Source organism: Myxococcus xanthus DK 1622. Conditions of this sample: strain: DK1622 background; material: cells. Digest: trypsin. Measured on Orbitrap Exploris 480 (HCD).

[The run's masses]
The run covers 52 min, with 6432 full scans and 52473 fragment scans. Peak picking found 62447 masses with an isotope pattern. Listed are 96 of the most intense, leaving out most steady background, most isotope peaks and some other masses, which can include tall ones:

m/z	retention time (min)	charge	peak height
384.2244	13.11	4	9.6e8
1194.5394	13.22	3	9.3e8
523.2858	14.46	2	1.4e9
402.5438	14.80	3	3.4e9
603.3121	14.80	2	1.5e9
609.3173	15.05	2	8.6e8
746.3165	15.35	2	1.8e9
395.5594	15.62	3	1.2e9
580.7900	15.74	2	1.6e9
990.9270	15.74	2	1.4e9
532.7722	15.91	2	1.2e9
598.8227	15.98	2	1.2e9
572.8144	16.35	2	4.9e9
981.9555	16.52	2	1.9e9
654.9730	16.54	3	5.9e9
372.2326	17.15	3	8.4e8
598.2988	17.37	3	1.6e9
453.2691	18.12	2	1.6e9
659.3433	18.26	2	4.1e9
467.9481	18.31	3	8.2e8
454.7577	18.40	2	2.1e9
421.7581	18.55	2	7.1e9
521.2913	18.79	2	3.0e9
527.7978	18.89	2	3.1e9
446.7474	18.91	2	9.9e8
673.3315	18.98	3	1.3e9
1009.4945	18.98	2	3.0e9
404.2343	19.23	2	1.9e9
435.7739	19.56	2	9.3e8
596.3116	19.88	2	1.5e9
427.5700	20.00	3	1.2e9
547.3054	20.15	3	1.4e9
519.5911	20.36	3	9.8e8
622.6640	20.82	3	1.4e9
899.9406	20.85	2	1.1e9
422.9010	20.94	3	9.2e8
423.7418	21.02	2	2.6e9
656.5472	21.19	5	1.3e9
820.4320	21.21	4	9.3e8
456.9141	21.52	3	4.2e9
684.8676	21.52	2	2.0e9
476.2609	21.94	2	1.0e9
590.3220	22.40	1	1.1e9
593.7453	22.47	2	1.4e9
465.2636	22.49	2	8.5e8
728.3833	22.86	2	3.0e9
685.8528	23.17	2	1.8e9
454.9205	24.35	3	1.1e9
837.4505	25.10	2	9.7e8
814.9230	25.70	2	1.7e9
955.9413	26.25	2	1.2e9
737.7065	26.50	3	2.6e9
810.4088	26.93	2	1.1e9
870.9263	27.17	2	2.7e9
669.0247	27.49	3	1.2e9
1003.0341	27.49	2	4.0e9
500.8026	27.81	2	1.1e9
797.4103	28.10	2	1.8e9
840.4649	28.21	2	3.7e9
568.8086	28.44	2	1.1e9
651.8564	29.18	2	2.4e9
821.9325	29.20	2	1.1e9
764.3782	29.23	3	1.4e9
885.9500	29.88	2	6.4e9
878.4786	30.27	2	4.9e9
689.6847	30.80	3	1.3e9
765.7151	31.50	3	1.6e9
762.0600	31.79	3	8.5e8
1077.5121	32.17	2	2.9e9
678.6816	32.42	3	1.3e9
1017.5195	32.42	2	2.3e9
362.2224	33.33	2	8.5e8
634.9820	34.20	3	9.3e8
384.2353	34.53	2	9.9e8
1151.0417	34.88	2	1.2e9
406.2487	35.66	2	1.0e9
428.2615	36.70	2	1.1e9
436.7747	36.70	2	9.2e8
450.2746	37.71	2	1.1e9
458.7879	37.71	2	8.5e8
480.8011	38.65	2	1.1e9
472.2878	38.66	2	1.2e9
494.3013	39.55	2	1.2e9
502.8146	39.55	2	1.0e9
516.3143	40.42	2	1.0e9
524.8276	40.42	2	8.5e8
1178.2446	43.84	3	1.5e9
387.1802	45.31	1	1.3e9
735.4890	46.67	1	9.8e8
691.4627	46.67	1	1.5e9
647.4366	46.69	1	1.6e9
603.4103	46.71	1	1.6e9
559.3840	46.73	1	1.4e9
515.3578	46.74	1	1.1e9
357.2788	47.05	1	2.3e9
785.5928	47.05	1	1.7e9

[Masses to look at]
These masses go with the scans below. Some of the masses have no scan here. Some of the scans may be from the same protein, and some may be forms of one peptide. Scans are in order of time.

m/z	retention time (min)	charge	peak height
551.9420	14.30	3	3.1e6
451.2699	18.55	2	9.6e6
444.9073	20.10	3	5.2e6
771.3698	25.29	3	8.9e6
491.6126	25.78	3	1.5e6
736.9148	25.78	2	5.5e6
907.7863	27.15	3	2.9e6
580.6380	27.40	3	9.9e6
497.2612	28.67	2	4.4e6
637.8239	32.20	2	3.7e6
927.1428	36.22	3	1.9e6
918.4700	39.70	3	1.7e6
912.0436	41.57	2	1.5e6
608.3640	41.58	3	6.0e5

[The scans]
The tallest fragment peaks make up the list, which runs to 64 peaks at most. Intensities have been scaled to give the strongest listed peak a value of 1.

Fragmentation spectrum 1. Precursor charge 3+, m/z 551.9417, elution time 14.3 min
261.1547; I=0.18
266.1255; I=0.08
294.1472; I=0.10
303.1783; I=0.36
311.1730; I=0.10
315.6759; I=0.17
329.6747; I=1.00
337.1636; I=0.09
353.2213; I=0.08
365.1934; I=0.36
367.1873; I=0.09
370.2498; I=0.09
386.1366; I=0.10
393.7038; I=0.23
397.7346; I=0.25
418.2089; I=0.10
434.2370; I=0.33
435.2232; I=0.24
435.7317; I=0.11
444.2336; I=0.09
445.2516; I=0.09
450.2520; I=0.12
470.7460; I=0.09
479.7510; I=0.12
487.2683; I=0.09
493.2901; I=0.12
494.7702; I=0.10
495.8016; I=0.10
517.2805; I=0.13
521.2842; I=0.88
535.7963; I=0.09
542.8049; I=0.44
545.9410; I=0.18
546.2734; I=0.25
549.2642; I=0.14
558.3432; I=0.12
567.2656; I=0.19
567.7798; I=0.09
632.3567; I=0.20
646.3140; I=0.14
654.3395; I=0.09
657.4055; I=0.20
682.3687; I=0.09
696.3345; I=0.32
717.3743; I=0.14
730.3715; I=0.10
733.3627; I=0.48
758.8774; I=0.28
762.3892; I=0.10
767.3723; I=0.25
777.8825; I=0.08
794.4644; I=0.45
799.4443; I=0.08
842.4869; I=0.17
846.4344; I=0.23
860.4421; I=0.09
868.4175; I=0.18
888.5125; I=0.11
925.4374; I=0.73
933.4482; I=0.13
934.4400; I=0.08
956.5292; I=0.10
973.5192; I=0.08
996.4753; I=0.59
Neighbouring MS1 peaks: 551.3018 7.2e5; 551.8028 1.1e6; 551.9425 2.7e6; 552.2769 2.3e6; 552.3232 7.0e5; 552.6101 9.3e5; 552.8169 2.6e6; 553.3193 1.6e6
Candidate: HGAALAHAGTAFDSATR, probability 0.99
Fragment ions: 266.1255 -> b3, 329.6747 -> b7^2, 337.1636 -> b4, 365.1934 -> b8^2, 393.7038 -> b9^2, 434.2370 -> y4, 435.2232 -> b10-H2O^2, 444.2336 -> b10^2, 450.2520 -> b5, 470.7460 -> b11-H2O^2, 479.7510 -> b11^2, 493.2901 -> a6, 521.2842 -> b6, 545.9410 -> p-H2O^3, 546.2734 -> p-NH3^3, 549.2642 -> y5, 567.2656 -> y11^2, 696.3345 -> y6, 730.3715 -> y15^2, 758.8774 -> y16^2, 767.3723 -> y7, 868.4175 -> y8, 925.4374 -> y9, 996.4753 -> y10
Probably mixed in: NPVHVLQAAR, charge 2, m/z 552.82; its peaks: 311.1730 -> b3, 445.2516 -> y4, 657.4055 -> y6, 794.4644 -> y7

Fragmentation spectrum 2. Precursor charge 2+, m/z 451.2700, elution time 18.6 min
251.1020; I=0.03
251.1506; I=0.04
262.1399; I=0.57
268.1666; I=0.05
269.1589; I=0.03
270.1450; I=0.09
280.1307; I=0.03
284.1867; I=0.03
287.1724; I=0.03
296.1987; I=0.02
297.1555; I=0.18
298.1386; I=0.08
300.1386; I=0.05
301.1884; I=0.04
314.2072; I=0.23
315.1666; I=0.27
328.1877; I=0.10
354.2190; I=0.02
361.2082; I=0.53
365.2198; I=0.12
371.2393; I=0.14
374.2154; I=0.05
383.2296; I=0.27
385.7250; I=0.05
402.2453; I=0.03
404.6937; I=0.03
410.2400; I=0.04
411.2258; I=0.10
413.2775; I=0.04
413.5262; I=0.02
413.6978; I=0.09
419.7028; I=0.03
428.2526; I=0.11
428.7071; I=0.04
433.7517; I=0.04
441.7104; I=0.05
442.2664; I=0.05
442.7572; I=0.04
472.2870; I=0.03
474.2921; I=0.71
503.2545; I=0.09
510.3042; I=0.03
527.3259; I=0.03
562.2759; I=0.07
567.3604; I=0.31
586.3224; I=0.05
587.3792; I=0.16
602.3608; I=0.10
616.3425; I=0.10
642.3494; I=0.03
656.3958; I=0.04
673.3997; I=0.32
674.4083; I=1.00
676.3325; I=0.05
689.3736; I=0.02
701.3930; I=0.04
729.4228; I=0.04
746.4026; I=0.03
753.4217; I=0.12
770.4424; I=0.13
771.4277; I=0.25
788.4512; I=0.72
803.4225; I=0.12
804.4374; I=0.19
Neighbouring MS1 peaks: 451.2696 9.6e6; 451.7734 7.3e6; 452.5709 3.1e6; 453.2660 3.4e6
Candidate: LNSIIVDK, probability 0.99
Fragment ions: 262.1399 -> y2, 287.1724 -> a3, 296.1987 -> int(SII-H2O), 297.1555 -> b3-H2O, 298.1386 -> b3-NH3, 314.2072 -> int(SII), 315.1666 -> b3, 328.1877 -> int(IVD), 361.2082 -> y3, 385.7250 -> y7-H2O^2, 410.2400 -> b4-H2O, 411.2258 -> b4-NH3, 413.2775 -> int(SIIV), 428.2526 -> b4, 442.2664 -> p-H2O^2, 442.7572 -> p-NH3^2, 474.2921 -> y4, 587.3792 -> y5, 656.3958 -> y6-H2O, 674.4083 -> y6, 770.4424 -> y7-H2O, 771.4277 -> y7-NH3, 788.4512 -> y7

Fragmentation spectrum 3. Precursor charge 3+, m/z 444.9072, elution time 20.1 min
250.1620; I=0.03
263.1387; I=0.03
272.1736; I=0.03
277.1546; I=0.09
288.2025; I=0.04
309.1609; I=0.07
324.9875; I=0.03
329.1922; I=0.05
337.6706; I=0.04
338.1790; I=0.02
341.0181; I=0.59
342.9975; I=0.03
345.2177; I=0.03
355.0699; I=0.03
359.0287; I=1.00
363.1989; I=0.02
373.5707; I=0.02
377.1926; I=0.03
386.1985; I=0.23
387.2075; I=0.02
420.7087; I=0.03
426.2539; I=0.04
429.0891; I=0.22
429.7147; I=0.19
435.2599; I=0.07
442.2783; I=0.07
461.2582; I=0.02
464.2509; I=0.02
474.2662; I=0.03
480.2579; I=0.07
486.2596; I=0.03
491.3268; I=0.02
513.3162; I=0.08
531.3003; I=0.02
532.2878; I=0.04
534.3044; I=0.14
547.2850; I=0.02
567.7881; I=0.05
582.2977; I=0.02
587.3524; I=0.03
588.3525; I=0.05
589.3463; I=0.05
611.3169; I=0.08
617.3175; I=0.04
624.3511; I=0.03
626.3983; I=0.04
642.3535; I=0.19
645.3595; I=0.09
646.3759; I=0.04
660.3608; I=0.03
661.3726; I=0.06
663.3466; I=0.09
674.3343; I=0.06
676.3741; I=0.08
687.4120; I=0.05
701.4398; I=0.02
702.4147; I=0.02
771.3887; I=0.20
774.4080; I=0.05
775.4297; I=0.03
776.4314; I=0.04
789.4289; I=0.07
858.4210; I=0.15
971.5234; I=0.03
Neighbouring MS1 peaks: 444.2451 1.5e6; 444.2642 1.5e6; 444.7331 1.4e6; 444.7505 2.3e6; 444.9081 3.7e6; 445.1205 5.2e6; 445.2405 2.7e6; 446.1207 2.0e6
Candidate: VVYLSPGHGFTR, probability 0.99
Fragment ions: 309.1609 -> y5^2, 337.6706 -> y6^2, 377.1926 -> y7-H2O^2, 386.1985 -> y7^2, 420.7087 -> y8-H2O^2, 429.7147 -> y8^2, 480.2579 -> y4, 486.2596 -> y9^2, 567.7881 -> y10^2, 617.3175 -> y5, 674.3343 -> y6, 771.3887 -> y7, 858.4210 -> y8

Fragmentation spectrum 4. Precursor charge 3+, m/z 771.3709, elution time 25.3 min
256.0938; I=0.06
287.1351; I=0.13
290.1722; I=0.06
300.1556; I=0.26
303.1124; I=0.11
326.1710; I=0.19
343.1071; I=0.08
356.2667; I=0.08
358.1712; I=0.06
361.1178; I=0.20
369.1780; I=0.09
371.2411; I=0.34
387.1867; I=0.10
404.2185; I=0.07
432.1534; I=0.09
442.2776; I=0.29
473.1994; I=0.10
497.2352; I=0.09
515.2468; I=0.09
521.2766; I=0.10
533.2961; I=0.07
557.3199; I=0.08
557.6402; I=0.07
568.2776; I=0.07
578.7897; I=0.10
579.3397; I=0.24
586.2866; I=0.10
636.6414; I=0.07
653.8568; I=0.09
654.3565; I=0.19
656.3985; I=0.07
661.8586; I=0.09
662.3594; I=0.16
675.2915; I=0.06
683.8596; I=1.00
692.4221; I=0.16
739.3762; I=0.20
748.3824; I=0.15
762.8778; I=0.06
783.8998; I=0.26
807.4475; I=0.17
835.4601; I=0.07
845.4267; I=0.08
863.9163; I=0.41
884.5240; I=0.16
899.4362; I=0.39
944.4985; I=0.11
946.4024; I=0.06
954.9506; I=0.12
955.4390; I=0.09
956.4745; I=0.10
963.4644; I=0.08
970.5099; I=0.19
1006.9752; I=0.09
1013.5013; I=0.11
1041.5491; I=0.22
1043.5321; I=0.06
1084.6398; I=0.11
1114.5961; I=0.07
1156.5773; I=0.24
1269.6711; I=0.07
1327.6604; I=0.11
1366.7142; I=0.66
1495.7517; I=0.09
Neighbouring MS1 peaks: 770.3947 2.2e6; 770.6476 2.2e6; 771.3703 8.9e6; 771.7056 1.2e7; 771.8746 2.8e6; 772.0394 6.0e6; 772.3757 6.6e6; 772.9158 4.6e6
Candidate: LDASQAC(cam)AEPLDAYDLHAPVR, probability 0.99
Fragment ions: 287.1351 -> int(ASQ), 290.1722 -> y5^2, 300.1556 -> b3, 303.1124 -> int(AC(cam)A), 326.1710 -> int(PLD), 343.1071 -> int(C(cam)AE-H2O), 358.1712 -> int(ASQA), 361.1178 -> int(C(cam)AE), 369.1780 -> b4-H2O, 371.2411 -> y3, 387.1867 -> b4, 432.1534 -> int(AC(cam)AE), 442.2776 -> y4, 497.2352 -> b5-H2O, 515.2468 -> b5, 521.2766 -> y9^2, 568.2776 -> b6-H2O, 578.7897 -> y10^2, 579.3397 -> y5, 586.2866 -> b6, 683.8596 -> y12^2, 692.4221 -> y6, 739.3762 -> y13-H2O^2, 748.3824 -> y13^2, 783.8998 -> y14^2, 807.4475 -> y7, 863.9163 -> y15^2, 899.4362 -> y16^2, 946.4024 -> b9, 954.9506 -> y17-NH3^2, 963.4644 -> y17^2, 970.5099 -> y8, 1006.9752 -> y18^2, 1041.5491 -> y9, 1156.5773 -> y10, 1269.6711 -> y11, 1366.7142 -> y12, 1495.7517 -> y13

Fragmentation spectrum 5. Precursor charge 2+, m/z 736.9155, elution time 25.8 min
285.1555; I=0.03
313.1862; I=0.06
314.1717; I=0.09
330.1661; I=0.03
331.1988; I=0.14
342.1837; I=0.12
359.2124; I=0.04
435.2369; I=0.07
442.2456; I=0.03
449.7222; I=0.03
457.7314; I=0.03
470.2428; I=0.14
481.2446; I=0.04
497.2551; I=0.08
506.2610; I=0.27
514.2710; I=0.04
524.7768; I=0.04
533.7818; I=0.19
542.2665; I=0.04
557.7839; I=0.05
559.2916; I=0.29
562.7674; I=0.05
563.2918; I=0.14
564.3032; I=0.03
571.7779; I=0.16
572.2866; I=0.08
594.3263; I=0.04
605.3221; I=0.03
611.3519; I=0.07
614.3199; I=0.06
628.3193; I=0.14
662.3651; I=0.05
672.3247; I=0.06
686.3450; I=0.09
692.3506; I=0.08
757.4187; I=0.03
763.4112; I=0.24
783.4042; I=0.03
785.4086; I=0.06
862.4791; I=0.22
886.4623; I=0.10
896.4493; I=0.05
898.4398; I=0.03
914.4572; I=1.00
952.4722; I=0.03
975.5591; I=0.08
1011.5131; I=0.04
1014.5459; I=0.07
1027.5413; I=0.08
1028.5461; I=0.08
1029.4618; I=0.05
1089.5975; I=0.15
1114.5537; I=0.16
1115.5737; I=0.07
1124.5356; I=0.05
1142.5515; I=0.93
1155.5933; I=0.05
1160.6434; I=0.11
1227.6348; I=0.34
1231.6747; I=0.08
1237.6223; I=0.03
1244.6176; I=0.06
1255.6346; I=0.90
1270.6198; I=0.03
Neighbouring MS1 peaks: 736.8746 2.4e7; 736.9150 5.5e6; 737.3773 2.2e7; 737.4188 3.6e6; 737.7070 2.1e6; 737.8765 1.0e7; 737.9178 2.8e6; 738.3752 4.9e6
Candidate: AAVAANLVTVGAPYR, probability 0.99
Fragment ions: 313.1862 -> b4, 435.2369 -> y3, 481.2446 -> b6-NH3, 563.2918 -> y5, 594.3263 -> b7-NH3, 611.3519 -> b7, 662.3651 -> y6, 763.4112 -> y7, 862.4791 -> y8, 975.5591 -> y9, 1089.5975 -> y10, 1160.6434 -> y11, 1231.6747 -> y12
Probably mixed in: LDTEGRLEPMLQA, charge 2, m/z 736.87; its peaks: 330.1661 -> b3, 331.1988 -> y3, 559.2916 -> y5, 914.4572 -> b8, 1011.5131 -> b9, 1014.5459 -> y9, 1142.5515 -> b10, 1255.6346 -> b11

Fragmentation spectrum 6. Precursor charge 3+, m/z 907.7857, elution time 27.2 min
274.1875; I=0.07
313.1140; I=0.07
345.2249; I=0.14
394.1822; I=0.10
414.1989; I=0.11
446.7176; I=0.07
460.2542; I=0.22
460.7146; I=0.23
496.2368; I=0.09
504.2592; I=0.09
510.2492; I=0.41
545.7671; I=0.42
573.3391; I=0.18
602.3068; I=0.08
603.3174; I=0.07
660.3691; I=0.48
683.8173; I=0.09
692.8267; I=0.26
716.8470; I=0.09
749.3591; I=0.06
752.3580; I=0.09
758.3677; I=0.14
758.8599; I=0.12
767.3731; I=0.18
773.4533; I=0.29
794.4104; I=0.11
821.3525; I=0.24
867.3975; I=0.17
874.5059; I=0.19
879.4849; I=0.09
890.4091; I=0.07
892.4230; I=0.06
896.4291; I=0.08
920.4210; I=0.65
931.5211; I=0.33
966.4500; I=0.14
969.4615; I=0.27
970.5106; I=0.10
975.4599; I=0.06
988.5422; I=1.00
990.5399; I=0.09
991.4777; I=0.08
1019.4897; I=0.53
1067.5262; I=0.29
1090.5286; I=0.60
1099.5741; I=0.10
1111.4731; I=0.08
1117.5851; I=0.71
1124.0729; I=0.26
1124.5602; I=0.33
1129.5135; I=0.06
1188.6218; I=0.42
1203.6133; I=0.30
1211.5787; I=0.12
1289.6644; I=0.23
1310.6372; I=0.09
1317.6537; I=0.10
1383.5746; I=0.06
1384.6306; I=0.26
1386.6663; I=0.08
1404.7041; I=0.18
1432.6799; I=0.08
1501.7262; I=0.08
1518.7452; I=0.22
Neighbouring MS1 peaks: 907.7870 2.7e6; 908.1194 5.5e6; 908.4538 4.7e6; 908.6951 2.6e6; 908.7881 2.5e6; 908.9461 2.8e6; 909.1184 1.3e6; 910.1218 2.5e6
Candidate: AGQHPDSGAVVALNDTAEGGTLSLDAVR, probability 0.99
Fragment ions: 274.1875 -> y2, 345.2249 -> y3, 394.1822 -> b4, 414.1989 -> int(ALND), 460.2542 -> y4, 460.7146 -> b10^2, 510.2492 -> b11^2, 545.7671 -> b12^2, 573.3391 -> y5, 602.3068 -> b13^2, 660.3691 -> y6, 716.8470 -> b15^2, 758.3677 -> b16-H2O^2, 758.8599 -> b16-NH3^2, 767.3731 -> b16^2, 773.4533 -> y7, 821.3525 -> b9, 874.5059 -> y8, 892.4230 -> a10, 920.4210 -> b10, 931.5211 -> y9, 966.4500 -> b21-NH3^2, 988.5422 -> y10, 1019.4897 -> b11, 1090.5286 -> b12, 1099.5741 -> y11-H2O, 1117.5851 -> y11, 1188.6218 -> y12, 1203.6133 -> b13, 1289.6644 -> y13, 1317.6537 -> b14, 1404.7041 -> y14, 1432.6799 -> b15, 1501.7262 -> y15-NH3, 1518.7452 -> y15

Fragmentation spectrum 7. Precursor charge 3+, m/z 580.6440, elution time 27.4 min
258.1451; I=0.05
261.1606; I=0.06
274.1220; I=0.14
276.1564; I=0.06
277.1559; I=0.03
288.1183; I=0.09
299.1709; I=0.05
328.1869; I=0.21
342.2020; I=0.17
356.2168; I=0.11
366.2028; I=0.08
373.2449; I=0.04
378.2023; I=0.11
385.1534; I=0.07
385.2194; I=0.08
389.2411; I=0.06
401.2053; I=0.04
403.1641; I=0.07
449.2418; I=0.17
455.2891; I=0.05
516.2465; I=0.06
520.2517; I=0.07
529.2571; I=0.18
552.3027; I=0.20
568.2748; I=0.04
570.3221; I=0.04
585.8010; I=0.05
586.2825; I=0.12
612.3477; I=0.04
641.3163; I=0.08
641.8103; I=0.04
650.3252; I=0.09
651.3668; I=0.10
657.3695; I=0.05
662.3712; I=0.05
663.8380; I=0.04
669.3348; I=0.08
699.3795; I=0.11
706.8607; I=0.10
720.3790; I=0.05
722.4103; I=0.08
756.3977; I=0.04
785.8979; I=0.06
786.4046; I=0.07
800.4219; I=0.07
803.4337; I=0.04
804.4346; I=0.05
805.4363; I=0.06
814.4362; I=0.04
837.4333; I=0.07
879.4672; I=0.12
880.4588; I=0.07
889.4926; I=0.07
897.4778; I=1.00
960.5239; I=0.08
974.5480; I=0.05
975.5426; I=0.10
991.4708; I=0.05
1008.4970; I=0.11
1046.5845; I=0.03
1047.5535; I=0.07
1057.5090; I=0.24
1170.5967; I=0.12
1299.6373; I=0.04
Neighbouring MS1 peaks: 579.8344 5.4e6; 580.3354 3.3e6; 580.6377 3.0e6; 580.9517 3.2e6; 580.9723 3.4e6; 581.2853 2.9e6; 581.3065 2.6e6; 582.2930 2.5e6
Candidate: DLVLELC(cam)PTSNLHTK, probability 0.45; alternatively DIVLELC(cam)PTSNLHTK, probability 0.45
The I/L forms fit the peaks equally well.
Fragment ions, taking the likeliest candidate: 274.1220 -> int(LC(cam)), 328.1869 -> b3, 342.2020 -> int(VLE), 356.2168 -> int(LEL), 385.1534 -> int(ELC(cam)-H2O), 385.2194 -> y3, 403.1641 -> int(ELC(cam)), 449.2418 -> y8^2, 455.2891 -> int(LVLE), 516.2465 -> int(LELC(cam)), 520.2517 -> y9-H2O^2, 529.2571 -> y9^2, 552.3027 -> b5-H2O, 585.8010 -> y10^2, 612.3477 -> y5, 641.3163 -> y11-H2O^2, 641.8103 -> y11-NH3^2, 650.3252 -> y11^2, 699.3795 -> y6, 706.8607 -> y12^2, 756.3977 -> y13^2, 800.4219 -> y7, 804.4346 -> y14-NH3^2, 879.4672 -> y8-H2O, 880.4588 -> y8-NH3, 897.4778 -> y8, 1057.5090 -> y9, 1170.5967 -> y10, 1299.6373 -> y11

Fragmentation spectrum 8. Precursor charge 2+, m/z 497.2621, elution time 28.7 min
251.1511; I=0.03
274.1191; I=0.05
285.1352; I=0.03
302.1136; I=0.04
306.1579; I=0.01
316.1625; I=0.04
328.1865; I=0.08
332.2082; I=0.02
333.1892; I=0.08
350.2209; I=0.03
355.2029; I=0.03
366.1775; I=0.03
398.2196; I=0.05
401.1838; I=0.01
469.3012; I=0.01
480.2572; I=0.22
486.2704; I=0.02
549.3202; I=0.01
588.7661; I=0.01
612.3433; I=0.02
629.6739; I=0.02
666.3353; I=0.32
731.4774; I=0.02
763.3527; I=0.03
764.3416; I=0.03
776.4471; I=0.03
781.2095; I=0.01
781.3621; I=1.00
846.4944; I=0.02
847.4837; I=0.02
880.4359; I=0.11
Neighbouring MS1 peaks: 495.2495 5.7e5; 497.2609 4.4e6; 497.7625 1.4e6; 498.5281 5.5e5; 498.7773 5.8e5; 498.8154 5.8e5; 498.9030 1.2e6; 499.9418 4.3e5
Candidate: LVDWFTGR, probability 0.99
Fragment ions: 274.1191 -> int(DW-CO), 302.1136 -> int(DW), 316.1625 -> y3-NH3, 328.1865 -> b3, 333.1892 -> y3, 401.1838 -> int(VDW), 480.2572 -> y4, 666.3353 -> y5, 763.3527 -> y6-H2O, 764.3416 -> y6-NH3, 781.3621 -> y6, 880.4359 -> y7

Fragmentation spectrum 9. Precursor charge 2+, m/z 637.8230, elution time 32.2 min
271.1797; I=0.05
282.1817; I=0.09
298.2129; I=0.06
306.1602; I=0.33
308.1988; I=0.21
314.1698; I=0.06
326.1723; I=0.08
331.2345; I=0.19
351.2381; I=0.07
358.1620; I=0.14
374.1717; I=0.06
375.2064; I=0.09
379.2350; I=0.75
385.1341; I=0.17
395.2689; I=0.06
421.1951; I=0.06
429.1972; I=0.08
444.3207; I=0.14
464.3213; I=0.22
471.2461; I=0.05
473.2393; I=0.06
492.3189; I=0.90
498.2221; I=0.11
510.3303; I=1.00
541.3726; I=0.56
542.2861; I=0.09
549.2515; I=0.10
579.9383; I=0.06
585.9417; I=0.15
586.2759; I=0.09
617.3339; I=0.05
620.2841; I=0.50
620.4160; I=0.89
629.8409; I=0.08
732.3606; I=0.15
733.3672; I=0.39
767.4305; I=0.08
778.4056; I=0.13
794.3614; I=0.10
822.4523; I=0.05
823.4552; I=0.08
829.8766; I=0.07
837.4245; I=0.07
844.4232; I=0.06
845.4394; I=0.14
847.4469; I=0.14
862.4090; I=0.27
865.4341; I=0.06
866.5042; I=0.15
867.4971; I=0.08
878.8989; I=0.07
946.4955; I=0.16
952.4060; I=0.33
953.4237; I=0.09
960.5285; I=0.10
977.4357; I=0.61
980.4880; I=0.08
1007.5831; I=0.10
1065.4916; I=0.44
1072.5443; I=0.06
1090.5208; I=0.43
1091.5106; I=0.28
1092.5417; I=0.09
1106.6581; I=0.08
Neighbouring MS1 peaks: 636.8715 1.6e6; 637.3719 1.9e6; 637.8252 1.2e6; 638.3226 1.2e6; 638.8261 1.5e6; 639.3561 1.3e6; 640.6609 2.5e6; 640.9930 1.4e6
Candidate: ALLDELAQDMR, probability 0.99
Fragment ions: 298.2129 -> b3, 306.1602 -> y2, 314.1698 -> int(ELA), 358.1620 -> int(LDE), 429.1972 -> int(DELA), 471.2461 -> int(LLDE), 542.2861 -> b5, 549.2515 -> y4, 620.2841 -> y5, 733.3672 -> y6, 862.4090 -> y7, 977.4357 -> y8, 1090.5208 -> y9

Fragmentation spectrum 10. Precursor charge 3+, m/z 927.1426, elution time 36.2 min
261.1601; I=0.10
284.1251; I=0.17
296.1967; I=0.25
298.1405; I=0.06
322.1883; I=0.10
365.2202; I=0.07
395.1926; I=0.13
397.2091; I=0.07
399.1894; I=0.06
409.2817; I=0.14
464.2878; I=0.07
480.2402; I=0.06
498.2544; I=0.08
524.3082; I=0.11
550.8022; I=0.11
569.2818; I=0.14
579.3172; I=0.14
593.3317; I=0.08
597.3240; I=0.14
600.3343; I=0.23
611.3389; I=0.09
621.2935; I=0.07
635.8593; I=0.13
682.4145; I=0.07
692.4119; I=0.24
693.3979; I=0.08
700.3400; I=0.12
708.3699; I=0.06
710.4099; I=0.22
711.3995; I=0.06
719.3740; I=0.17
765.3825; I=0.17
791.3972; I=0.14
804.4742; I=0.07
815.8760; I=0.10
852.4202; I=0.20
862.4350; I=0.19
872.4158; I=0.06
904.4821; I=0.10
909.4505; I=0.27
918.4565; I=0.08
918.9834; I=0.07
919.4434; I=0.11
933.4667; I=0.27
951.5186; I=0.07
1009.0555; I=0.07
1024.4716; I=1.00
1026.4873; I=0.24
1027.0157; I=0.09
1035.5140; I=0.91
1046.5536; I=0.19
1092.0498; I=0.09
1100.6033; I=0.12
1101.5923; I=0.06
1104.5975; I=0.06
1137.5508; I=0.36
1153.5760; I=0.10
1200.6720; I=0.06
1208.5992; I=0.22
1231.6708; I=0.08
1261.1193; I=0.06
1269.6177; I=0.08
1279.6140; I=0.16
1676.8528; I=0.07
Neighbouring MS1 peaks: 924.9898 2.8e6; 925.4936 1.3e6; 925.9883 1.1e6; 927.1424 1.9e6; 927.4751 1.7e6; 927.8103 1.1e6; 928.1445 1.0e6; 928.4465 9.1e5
Candidate: DSVPVVLPPEAPEAVAALN(deam)GSGGTVEFR, probability 0.99
Fragment ions: 284.1251 -> b3-H2O, 296.1967 -> int(VPV), 298.1405 -> int(PEA), 322.1883 -> y2, 395.1926 -> int(PPEA), 397.2091 -> int(PEAV), 399.1894 -> b4, 409.2817 -> int(PVVL), 480.2402 -> b5-H2O, 498.2544 -> b5, 569.2818 -> y11^2, 579.3172 -> b6-H2O, 597.3240 -> b6, 621.2935 -> int(PPEAPE), 682.4145 -> a7, 708.3699 -> y6, 710.4099 -> b7, 765.3825 -> y7, 852.4202 -> y8, 909.4505 -> y9, 1024.4716 -> y10, 1027.0157 -> y21-NH3^2, 1035.5140 -> y21^2, 1092.0498 -> y22^2, 1104.5975 -> b11, 1137.5508 -> y11, 1208.5992 -> y12, 1279.6140 -> y13

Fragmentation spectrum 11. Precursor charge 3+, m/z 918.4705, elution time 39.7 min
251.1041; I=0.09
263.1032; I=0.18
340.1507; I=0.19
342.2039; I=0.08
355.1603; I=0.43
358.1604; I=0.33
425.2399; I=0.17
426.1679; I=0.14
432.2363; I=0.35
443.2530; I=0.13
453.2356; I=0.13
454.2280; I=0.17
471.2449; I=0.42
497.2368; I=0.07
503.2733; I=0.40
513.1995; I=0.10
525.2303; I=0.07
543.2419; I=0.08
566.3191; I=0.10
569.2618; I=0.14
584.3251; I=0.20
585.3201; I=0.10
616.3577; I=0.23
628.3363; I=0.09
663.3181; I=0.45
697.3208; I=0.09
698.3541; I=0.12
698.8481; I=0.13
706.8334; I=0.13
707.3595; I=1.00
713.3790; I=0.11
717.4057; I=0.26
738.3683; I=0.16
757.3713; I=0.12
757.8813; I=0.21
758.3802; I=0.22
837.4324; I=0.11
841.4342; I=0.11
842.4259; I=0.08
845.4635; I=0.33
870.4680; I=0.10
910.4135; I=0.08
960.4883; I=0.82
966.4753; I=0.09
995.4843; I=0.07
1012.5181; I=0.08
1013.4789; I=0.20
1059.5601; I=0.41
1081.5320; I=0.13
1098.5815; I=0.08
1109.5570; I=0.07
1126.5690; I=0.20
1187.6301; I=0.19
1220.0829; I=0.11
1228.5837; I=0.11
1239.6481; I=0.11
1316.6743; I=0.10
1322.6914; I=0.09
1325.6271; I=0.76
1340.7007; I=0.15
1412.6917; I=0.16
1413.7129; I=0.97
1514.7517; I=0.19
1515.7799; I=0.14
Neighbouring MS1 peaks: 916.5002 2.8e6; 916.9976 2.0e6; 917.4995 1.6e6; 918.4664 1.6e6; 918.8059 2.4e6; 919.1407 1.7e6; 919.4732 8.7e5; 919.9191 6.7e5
Candidate: EIDIIEQN(deam)GILTPEQVDQTLAWAR, probability 0.95
Fragment ions: 340.1507 -> b3-H2O, 342.2039 -> int(IDI), 355.1603 -> int(PEQ), 358.1604 -> b3, 432.2363 -> y3, 443.2530 -> a4, 453.2356 -> b4-H2O, 454.2280 -> int(PEQV), 471.2449 -> b4, 503.2733 -> y4, 566.3191 -> b5-H2O, 584.3251 -> b5, 616.3577 -> y5, 697.3208 -> int(PEQVDQ), 698.3541 -> y12-H2O^2, 698.8481 -> y12-NH3^2, 707.3595 -> y12^2, 713.3790 -> b6, 717.4057 -> y6, 757.8813 -> y13^2, 758.3802 -> y13^2 M+1, 841.4342 -> b7, 845.4635 -> y7, 960.4883 -> y8, 1012.5181 -> y18-NH3^2, 1013.4789 -> b9, 1059.5601 -> y9, 1126.5690 -> b10, 1187.6301 -> y10, 1239.6481 -> b11, 1316.6743 -> y11, 1322.6914 -> b12-H2O, 1340.7007 -> b12, 1413.7129 -> y12, 1514.7517 -> y13

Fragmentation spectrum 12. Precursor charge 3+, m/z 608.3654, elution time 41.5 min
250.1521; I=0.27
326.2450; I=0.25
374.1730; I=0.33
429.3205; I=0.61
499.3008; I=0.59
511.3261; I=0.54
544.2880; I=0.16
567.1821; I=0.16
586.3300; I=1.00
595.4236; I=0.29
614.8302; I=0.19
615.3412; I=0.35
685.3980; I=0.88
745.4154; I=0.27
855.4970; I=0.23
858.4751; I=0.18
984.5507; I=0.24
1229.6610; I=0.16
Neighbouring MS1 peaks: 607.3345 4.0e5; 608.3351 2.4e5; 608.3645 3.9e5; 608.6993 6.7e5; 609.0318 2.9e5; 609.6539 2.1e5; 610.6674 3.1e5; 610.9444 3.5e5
Candidate: VLLLGVPFEGIVSPVQR, probability 0.90
Fragment ions: 250.1521 -> y4^2, 326.2450 -> b3, 374.1730 -> int(PFE), 499.3008 -> y4, 586.3300 -> y5, 595.4236 -> b6, 614.8302 -> y11^2, 685.3980 -> y6, 855.4970 -> y8, 984.5507 -> y9

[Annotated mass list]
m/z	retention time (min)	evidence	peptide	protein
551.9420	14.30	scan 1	HGAALAHAGTAFDSATR	N-acetylmuramoyl-L-alanine amidase (Q1D8J2)
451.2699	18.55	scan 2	LNSIIVDK	adenosine deaminase (Q1D7Y5)
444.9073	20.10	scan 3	VVYLSPGHGFTR	N-acetylmuramoyl-L-alanine amidase (Q1D8J2)
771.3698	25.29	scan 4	LDASQAC(cam)AEPLDAYDLHAPVR	N-acetylmuramoyl-L-alanine amidase (Q1D8J2)
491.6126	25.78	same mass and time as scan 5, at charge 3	AAVAANLVTVGAPYR	N-acetylmuramoyl-L-alanine amidase (Q1D8J2)
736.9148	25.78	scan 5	AAVAANLVTVGAPYR	N-acetylmuramoyl-L-alanine amidase (Q1D8J2)
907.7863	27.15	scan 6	AGQHPDSGAVVALNDTAEGGTLSLDAVR	N-acetylmuramoyl-L-alanine amidase (Q1D8J2)
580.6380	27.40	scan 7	DLVLELC(cam)PTSNLHTK (I or L uncertain)	adenosine deaminase (Q1D7Y5)
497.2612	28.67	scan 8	LVDWFTGR	N-acetylmuramoyl-L-alanine amidase (Q1D8J2)
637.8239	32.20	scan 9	ALLDELAQDMR	N-acetylmuramoyl-L-alanine amidase (Q1D8J2)
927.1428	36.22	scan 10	DSVPVVLPPEAPEAVAALN(deam)GSGGTVEFR	N-acetylmuramoyl-L-alanine amidase (Q1D8J2)
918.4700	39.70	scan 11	EIDIIEQN(deam)GILTPEQVDQTLAWAR	adenosine deaminase (Q1D7Y5)
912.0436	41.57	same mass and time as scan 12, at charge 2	VLLLGVPFEGIVSPVQR	N-acetylmuramoyl-L-alanine amidase (Q1D8J2)
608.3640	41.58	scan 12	VLLLGVPFEGIVSPVQR	N-acetylmuramoyl-L-alanine amidase (Q1D8J2)

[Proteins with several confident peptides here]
- Scans 1, 3, 4, 5, 6, 8, 9, 10 and 12: 9 peptides of N-acetylmuramoyl-L-alanine amidase (MXAN_2814, Q1D8J2). These scans cover residues 15-26, 199-226, 344-354, 426-453, 544-564, 579-618 and 744-760 of its 867 residues.
- Scans 2, 7 and 11: 3 peptides of adenosine deaminase (MXAN_3029, Q1D7Y5). These scans cover residues 148-155, 248-262 and 301-324 of its 331 residues.